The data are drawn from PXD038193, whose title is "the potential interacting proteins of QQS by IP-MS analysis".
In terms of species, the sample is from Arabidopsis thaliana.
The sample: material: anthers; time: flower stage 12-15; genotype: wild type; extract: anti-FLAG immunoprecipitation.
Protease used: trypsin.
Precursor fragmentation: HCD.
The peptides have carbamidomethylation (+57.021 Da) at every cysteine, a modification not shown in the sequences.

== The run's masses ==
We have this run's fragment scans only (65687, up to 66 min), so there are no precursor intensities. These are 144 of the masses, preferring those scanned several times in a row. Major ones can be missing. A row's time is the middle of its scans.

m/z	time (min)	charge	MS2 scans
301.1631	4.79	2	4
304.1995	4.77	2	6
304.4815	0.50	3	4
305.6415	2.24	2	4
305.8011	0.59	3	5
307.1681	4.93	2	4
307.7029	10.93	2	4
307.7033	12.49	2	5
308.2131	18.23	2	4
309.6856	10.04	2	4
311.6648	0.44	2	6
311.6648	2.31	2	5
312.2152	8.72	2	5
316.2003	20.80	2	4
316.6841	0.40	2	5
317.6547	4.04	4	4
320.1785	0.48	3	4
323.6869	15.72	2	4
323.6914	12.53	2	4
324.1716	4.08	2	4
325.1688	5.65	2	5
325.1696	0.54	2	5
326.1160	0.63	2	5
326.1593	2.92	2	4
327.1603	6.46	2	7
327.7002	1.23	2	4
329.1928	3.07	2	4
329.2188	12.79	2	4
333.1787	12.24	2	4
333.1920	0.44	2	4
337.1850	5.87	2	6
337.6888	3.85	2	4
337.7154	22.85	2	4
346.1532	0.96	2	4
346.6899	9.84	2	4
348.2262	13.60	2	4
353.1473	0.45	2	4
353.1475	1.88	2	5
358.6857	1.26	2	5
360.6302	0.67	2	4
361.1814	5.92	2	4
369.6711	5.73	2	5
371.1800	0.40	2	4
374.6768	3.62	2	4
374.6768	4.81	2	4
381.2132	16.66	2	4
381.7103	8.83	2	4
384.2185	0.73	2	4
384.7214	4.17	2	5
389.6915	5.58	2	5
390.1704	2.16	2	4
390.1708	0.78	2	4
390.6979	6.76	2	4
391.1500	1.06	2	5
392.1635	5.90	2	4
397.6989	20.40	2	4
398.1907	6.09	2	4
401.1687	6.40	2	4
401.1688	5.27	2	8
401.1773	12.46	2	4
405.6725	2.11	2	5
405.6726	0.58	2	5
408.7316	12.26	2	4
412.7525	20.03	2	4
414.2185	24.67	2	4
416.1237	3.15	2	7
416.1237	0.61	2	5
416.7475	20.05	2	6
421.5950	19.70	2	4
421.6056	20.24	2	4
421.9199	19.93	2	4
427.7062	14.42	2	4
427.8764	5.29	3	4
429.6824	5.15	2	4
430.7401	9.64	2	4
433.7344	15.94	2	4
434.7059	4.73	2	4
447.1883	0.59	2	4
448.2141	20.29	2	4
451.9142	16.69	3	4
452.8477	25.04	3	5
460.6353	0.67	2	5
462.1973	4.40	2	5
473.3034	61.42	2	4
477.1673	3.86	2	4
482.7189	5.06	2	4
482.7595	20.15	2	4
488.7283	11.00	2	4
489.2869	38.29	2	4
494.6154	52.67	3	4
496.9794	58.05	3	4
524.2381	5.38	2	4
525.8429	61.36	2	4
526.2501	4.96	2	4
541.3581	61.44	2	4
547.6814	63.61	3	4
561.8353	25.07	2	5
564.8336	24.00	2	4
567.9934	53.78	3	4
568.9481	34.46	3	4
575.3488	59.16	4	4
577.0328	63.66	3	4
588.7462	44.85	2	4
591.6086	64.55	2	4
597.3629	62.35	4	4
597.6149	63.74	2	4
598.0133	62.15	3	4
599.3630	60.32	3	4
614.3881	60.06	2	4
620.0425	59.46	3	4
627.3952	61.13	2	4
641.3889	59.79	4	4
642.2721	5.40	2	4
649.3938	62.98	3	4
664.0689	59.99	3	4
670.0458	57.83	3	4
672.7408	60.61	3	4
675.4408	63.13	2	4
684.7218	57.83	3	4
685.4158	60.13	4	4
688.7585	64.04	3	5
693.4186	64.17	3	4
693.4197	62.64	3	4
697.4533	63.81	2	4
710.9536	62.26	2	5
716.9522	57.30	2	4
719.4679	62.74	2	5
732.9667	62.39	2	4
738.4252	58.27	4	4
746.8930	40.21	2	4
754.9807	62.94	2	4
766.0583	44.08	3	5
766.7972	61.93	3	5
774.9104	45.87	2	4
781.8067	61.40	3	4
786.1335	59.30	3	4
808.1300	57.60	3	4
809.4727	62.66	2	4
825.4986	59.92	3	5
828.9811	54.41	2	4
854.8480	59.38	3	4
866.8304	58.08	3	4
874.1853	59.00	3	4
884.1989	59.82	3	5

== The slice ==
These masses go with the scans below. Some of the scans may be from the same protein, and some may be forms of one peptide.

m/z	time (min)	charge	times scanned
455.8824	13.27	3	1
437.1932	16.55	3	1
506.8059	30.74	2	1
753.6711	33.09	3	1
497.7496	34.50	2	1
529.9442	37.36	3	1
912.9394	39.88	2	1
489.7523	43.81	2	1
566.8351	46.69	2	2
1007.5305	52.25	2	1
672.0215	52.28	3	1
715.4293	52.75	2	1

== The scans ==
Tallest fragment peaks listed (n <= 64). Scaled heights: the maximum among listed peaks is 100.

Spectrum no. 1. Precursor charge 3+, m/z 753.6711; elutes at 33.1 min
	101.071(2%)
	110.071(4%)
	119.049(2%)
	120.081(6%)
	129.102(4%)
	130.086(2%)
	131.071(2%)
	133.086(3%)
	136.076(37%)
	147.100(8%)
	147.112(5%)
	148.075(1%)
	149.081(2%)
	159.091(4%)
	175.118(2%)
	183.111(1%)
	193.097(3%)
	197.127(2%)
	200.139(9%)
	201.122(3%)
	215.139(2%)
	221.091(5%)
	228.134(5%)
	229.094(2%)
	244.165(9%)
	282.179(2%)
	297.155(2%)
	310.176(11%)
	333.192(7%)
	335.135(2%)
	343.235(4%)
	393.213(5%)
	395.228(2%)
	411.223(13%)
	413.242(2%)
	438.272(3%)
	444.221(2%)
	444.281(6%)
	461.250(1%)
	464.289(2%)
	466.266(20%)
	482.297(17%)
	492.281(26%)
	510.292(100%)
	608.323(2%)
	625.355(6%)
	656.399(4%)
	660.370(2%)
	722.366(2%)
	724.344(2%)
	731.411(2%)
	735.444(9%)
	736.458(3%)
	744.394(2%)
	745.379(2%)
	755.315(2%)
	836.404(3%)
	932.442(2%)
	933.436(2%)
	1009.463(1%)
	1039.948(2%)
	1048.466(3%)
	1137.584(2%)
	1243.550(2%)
Peptide candidates: {"YGNNNSYGHDTSLNNFQWK": "99%"}
Annotation:
101.071  imm(Q)
110.071  imm(H)
120.081  imm(F)
129.102  y1-H2O
130.086  y1-NH3
136.076  imm(Y)
147.112  y1
159.091  imm(W)
193.097  a2
221.091  b2
333.192  y2
335.135  b3
444.221  y3-NH3
461.250  y3
608.323  y4
722.366  y5
836.404  y6
1039.948  y18-NH3(2+)
1048.466  y18(2+)
1137.584  y9

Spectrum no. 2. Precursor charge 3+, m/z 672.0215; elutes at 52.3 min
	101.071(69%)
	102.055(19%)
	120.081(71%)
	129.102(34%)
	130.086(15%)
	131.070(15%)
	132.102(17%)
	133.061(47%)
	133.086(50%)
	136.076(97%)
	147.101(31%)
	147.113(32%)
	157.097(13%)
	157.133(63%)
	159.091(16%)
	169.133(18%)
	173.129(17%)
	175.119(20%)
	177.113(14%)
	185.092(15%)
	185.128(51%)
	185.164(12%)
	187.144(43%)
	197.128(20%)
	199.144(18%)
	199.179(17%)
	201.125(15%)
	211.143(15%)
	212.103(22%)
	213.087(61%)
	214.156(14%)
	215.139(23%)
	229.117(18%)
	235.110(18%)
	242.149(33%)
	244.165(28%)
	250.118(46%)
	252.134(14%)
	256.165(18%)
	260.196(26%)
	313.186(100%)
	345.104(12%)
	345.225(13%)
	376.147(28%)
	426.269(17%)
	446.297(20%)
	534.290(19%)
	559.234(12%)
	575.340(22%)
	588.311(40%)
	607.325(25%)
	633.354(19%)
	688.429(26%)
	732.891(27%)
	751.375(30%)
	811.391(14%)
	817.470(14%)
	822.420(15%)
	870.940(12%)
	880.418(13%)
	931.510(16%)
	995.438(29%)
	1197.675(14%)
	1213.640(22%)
Peptide candidates: {"ALQLPDYPNANELESVLK": "99%"}
Annotation:
101.071  imm(Q)
102.055  imm(E)
129.102  y1-H2O
130.086  y1-NH3
136.076  imm(Y)
147.113  y1
157.133  a2
185.128  b2
215.139  y4-NH3(2+)
260.196  y2
313.186  b3
426.269  b4
446.297  y4
575.340  y5
607.325  y11(2+)
688.429  y6
817.470  y7
931.510  y8
1213.640  y11

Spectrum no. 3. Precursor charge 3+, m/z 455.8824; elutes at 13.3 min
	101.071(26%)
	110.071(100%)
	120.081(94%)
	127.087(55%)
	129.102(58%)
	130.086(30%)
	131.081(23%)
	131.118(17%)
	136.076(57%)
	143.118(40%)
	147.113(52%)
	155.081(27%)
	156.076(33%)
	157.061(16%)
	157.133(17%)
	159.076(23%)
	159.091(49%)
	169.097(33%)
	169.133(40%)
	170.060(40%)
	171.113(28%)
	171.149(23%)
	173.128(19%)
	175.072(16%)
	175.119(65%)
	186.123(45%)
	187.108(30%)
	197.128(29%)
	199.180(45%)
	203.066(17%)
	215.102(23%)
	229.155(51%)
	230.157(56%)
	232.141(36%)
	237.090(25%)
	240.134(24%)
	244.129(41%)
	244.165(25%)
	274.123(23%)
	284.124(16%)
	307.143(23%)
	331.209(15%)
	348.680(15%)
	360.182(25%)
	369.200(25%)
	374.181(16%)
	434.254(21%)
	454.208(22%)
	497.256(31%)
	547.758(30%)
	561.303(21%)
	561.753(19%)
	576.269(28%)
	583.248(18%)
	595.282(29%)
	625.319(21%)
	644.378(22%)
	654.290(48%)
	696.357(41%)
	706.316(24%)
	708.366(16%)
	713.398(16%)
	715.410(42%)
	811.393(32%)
Peptide candidates: {"VDGPGEWQQGHR": "99%"}
Annotation:
101.071  imm(Q)
110.071  imm(H)
159.091  imm(W)
175.119  y1
187.108  a2
215.102  b2
244.129  a3
284.124  PGE internal
369.200  y3
497.256  y4
547.758  y9(2+)
576.269  y10(2+)
625.319  y5
811.393  y6

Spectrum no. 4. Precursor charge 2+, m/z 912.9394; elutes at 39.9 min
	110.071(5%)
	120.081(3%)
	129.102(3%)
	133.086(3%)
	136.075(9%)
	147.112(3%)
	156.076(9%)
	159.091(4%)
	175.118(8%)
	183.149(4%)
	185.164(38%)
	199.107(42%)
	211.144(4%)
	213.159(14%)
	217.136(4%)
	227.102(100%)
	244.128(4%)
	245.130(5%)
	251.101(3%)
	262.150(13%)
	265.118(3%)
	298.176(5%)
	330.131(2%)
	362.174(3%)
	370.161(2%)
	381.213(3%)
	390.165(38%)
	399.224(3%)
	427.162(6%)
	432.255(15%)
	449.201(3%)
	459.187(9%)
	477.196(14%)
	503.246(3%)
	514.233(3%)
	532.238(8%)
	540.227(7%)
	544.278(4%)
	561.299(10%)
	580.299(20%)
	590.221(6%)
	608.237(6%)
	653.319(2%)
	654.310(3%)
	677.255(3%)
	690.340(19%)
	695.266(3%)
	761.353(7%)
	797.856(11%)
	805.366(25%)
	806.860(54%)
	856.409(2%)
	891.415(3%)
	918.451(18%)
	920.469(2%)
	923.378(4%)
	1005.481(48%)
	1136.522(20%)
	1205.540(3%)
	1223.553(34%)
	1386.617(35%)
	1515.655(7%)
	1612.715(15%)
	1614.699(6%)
Peptide candidates: {"LVPEYSMSLDEEGISR": "99%"}
Annotation:
136.075  imm(Y)
175.118  y1
185.164  a2
199.107  PE-CO internal
213.159  b2
227.102  PE internal
251.101  YS internal
262.150  y2
390.165  PEY internal
432.255  y4
477.196  PEYS internal
503.246  y9(2+)
561.299  y5
608.237  PEYSM internal
690.340  y6
695.266  PEYSMS internal
797.856  y14-H2O(2+)
805.366  y7
806.860  y14(2+)
918.451  y8
1005.481  y9
1136.522  y10
1205.540  y11-H2O
1223.553  y11
1386.617  y12
1515.655  y13
1612.715  y14

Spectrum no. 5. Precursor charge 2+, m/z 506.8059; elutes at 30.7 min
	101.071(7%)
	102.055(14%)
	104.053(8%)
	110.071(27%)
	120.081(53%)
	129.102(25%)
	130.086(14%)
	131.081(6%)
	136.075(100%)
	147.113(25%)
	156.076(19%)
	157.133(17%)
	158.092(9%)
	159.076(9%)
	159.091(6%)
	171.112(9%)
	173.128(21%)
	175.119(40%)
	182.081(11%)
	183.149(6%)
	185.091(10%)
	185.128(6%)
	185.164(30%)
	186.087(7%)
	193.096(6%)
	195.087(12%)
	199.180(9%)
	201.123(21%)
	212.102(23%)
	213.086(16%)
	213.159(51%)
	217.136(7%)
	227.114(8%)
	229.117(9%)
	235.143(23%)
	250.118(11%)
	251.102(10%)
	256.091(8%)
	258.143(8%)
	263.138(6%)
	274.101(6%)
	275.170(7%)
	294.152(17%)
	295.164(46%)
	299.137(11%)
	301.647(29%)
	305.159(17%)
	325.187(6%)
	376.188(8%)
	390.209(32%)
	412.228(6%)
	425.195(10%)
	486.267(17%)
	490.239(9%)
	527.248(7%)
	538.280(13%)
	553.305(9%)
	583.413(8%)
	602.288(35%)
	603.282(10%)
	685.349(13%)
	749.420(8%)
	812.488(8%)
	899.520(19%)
Peptide candidates: {"ISDNPLLIK": "90%"}
Annotation:
129.102  y1-H2O
130.086  y1-NH3
147.113  y1
173.128  a2
201.123  b2
527.248  b5
583.413  y5
812.488  y7
899.520  y8

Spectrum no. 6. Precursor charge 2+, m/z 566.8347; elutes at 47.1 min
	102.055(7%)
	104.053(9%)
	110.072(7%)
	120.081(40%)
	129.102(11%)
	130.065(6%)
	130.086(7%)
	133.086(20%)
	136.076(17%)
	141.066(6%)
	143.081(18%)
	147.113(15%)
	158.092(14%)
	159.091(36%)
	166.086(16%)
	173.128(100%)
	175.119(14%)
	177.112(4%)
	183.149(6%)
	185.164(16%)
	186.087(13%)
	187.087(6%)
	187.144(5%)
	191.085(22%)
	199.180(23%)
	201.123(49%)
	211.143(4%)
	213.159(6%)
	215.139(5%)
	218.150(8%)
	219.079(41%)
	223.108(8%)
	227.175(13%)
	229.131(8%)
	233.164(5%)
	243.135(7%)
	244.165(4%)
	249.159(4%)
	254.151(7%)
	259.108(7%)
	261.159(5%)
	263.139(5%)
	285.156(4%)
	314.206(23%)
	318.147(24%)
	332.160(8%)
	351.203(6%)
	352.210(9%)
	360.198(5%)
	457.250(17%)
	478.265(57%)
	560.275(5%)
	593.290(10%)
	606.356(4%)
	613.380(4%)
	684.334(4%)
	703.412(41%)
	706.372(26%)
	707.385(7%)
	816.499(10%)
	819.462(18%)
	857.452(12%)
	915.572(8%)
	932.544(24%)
Peptide candidates: {"SILLLDPYAK": "99%"}
Annotation:
129.102  y1-H2O
130.086  y1-NH3
136.076  imm(Y)
147.113  y1
173.128  a2
201.123  b2
218.150  y2
314.206  b3
332.160  PYA internal
478.265  y4
593.290  y5
706.372  y6
819.462  y7
932.544  y8

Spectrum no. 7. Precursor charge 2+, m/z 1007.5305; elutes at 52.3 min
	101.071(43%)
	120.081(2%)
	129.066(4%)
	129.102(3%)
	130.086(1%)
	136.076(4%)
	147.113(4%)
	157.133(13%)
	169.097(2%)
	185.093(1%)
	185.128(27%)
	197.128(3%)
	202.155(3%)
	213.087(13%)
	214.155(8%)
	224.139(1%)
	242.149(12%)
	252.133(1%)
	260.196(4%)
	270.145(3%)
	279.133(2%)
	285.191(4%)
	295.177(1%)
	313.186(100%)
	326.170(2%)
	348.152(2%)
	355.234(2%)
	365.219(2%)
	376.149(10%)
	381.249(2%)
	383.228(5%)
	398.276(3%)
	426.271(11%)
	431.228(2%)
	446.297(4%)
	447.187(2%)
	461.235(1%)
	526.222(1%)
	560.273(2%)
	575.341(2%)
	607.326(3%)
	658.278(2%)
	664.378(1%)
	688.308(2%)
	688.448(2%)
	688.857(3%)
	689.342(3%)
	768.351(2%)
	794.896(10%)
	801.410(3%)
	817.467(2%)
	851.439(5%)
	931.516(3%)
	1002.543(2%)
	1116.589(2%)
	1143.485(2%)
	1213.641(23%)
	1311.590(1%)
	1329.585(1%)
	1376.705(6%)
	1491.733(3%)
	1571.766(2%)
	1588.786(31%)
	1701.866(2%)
Same neutral mass as scan 2, in a different charge state and at about the same time. The peaks in common include scan 2's y1, y2, y4, y5, y7, y8, y11 and y11(2+).
Peptide candidates: {"ALQLPDYPNANELESVLK": "99%"}
Annotation:
101.071  imm(Q)
129.102  y1-H2O
130.086  y1-NH3
136.076  imm(Y)
147.113  y1
157.133  a2
185.093  PD-CO internal
185.128  b2
213.087  PD internal
214.155  LQ-CO internal
242.149  LQ internal
260.196  y2
285.191  a3
295.177  b3-H2O
313.186  b3
326.170  LPD internal
355.234  LQL internal
376.149  PDY internal
398.276  a4
426.271  b4
446.297  y4
526.222  PNANE internal
575.341  y5
607.326  y11(2+)
688.857  y12(2+)
794.896  y14(2+)
801.410  b7
817.467  y7
851.439  y15(2+)
931.516  y8
1002.543  y9
1116.589  y10
1213.641  y11
1376.705  y12
1491.733  y13
1571.766  y14-NH3
1588.786  y14
1701.866  y15

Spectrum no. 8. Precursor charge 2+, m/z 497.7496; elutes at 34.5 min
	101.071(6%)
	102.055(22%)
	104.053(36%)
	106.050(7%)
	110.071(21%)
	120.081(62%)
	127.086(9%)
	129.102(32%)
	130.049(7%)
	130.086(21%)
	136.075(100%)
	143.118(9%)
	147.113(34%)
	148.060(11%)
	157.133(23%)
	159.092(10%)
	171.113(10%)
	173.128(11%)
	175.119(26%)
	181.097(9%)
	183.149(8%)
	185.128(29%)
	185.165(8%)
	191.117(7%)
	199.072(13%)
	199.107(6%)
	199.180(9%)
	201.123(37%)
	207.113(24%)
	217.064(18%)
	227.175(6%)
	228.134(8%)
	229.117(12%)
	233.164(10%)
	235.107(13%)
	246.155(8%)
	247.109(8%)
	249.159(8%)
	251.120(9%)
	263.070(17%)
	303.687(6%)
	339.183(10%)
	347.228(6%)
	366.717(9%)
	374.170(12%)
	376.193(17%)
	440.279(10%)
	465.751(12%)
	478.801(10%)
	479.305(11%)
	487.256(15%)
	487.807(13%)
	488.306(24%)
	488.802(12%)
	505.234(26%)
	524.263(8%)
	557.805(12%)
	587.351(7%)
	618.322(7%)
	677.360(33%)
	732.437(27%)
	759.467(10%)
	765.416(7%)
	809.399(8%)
Peptide candidates: {"M(+15.99)DPFELVK": "90%"}
Annotation:
102.055  imm(E)
104.053  imm(M)
120.081  imm(F)
129.102  y1-H2O
130.086  y1-NH3
147.113  y1
199.072  b2-CH4SO
263.070  b2
366.717  y6(2+)
374.170  PFE internal
465.751  p-CH4SO(2+)
487.256  PFEL internal
488.306  y4

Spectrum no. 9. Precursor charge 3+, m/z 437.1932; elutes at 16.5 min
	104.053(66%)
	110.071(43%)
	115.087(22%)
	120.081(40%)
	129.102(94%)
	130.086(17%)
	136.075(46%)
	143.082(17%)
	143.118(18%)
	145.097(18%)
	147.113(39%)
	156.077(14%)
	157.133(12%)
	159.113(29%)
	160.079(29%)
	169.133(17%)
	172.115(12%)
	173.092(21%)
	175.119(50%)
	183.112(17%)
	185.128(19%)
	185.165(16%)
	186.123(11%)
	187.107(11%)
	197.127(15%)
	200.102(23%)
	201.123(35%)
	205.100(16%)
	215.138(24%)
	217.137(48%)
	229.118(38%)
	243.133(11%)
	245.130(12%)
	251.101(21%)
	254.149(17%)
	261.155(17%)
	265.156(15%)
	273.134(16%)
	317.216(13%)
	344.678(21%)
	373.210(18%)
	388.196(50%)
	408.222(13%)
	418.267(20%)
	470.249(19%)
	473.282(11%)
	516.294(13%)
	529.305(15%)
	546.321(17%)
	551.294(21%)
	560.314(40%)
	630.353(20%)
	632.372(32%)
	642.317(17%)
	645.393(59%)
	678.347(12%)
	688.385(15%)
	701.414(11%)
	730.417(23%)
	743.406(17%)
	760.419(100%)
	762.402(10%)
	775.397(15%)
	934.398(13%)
Peptide candidates: {"MLMGDEYGHTR": "40%"}
Annotation:
104.053  imm(M)
110.071  imm(H)
136.075  imm(Y)
175.119  y1
217.137  a2
245.130  b2
470.249  y4
934.398  y8

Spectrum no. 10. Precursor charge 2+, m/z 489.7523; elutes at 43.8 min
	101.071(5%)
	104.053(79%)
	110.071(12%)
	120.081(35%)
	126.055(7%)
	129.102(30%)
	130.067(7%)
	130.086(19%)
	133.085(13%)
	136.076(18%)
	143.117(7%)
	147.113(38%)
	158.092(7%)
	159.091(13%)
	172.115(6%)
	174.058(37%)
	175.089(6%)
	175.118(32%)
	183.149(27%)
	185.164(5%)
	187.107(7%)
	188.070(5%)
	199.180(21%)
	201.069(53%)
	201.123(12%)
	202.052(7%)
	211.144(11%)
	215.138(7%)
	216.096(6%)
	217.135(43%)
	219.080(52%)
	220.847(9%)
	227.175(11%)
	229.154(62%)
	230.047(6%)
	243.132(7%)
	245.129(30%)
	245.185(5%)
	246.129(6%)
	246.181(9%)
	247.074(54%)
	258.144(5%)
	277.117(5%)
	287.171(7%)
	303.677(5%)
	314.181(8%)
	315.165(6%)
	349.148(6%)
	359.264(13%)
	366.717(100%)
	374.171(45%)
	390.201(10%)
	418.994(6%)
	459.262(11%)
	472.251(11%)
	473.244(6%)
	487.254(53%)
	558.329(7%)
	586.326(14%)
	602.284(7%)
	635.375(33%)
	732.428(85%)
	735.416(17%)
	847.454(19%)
Compared with scan 8, this peptide measures about 15.99 Da lighter. Recurring here: scan 8's y1 and y6(2+). Shifted by that mass: scan 8's b2 to 247.074.
Peptide candidates: {"MDPFELVK": "99%"}
Annotation:
104.053  imm(M)
120.081  imm(F)
129.102  y1-H2O
130.086  y1-NH3
147.113  y1
215.138  EL-CO internal
217.135  PF-CO internal
219.080  a2
229.154  y2-NH3
243.132  EL internal
245.129  PF internal
246.181  y2
247.074  b2
277.117  FE internal
359.264  y3
366.717  y6(2+)
374.171  PFE internal
390.201  FEL internal
487.254  PFEL internal
586.326  PFELV internal
635.375  y5
732.428  y6
847.454  y7

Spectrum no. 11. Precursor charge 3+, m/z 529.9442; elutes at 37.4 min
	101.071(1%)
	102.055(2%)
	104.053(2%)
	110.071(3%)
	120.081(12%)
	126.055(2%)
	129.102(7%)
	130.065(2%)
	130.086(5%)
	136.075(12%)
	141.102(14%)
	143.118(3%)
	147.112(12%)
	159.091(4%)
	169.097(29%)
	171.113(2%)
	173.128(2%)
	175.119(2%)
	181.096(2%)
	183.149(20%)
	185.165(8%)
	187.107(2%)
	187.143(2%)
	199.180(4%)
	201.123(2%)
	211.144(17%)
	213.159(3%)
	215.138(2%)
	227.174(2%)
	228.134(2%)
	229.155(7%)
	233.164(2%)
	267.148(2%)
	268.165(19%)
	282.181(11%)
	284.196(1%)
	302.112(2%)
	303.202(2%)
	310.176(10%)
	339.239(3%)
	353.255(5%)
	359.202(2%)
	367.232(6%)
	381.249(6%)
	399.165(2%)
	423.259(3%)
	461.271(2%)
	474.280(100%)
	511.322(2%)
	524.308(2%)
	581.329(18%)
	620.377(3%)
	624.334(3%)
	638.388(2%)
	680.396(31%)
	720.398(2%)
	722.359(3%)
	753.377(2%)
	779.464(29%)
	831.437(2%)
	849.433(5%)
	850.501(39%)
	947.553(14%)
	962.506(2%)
Peptide candidates: {"LIHDGWLEYGSAVK": "90%"}
Annotation:
102.055  imm(E)
110.071  imm(H)
129.102  y1-H2O
130.086  y1-NH3
136.075  imm(Y)
147.112  y1
159.091  imm(W)
199.180  a2
227.174  b2
229.155  y2-NH3
461.271  y5
624.334  y6
722.359  b6
753.377  y7
849.433  y8-NH3
Probably mixed in: LPAVVGTLYK [z=2] - b2 211.144, b3 282.181, y2 310.176, b4 381.249, y3 423.259, y4 524.308, y5 581.329, b7 638.388, y6 680.396, y7 779.464, y8 850.501, y9 947.553

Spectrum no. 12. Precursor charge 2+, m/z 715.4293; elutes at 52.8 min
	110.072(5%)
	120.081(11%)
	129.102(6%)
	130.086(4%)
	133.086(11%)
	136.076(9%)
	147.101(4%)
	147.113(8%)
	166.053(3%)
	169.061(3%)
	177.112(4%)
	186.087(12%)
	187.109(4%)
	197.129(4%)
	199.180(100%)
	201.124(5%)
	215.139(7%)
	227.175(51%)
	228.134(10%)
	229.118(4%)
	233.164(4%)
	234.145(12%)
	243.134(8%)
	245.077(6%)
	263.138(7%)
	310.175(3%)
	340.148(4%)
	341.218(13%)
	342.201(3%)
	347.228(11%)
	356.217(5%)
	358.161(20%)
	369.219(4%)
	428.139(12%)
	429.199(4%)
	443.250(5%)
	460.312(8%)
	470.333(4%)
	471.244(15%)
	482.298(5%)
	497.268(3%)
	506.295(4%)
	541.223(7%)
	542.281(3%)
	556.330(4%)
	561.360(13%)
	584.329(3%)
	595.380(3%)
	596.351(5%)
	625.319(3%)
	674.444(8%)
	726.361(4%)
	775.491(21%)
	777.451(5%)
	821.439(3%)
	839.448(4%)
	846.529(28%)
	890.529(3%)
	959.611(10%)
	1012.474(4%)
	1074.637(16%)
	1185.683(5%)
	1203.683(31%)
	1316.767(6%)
Peptide candidates: {"ILEDLATLTLLSK": "99%"}
Annotation:
129.102  y1-H2O
130.086  y1-NH3
147.113  y1
197.129  TL-H2O internal
199.180  a2
201.124  LS internal
215.139  TL internal
227.175  b2
229.118  DL internal
234.145  y2
243.134  LE internal
245.077  ED internal
340.148  LED-H2O internal
347.228  y3
356.217  b3
358.161  LED internal
429.199  EDLA internal
443.250  a4
460.312  y4
471.244  b4
556.330  a5
561.360  y5
584.329  b5
674.444  y6
775.491  y7
846.529  y8
959.611  y9
1074.637  y10
1203.683  y11
1316.767  y12

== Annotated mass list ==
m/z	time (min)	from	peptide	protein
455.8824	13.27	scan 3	VDGPGEWQQGHR	ISA3
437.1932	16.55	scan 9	MLMGDEYGHTR (only a guess)	ISA3, if the peptide is right
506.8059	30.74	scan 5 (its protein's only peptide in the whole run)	ISDNPLLIK	At4g29530 (rests on one peptide)
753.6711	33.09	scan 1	YGNNNSYGHDTSLNNFQWK	ISA3
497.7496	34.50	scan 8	M(+15.99)DPFELVK	DHS1
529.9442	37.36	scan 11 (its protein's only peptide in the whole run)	LIHDGWLEYGSAVK	VAD1 (rests on one peptide)
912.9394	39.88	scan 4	LVPEYSMSLDEEGISR	At5g05010
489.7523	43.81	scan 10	MDPFELVK	DHS1
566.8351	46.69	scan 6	SILLLDPYAK	ISA3
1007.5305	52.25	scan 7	ALQLPDYPNANELESVLK	DHS1
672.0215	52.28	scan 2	ALQLPDYPNANELESVLK	DHS1
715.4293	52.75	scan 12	ILEDLATLTLLSK	At5g05010

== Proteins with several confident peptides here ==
- Scans 1, 3 and 6: 3 peptides of Isoamylase 3, chloroplastic (ISA3, Q9M0S5). These scans cover residues 167-178, 182-191 and 618-636 of its 764 residues. Scan 9 may belong here too.
- Scans 2, 7, 8 and 10: 2 peptides of Phospho-2-dehydro-3-deoxyheptonate aldolase 1, chloroplastic (DHS1, P29976). These scans cover residues 85-102 and 365-372 of its 525 residues.
- Scans 4 and 12: 2 peptides of Coatomer subunit delta (At5g05010, Q93Y22). These scans cover residues 76-104 of its 527 residues.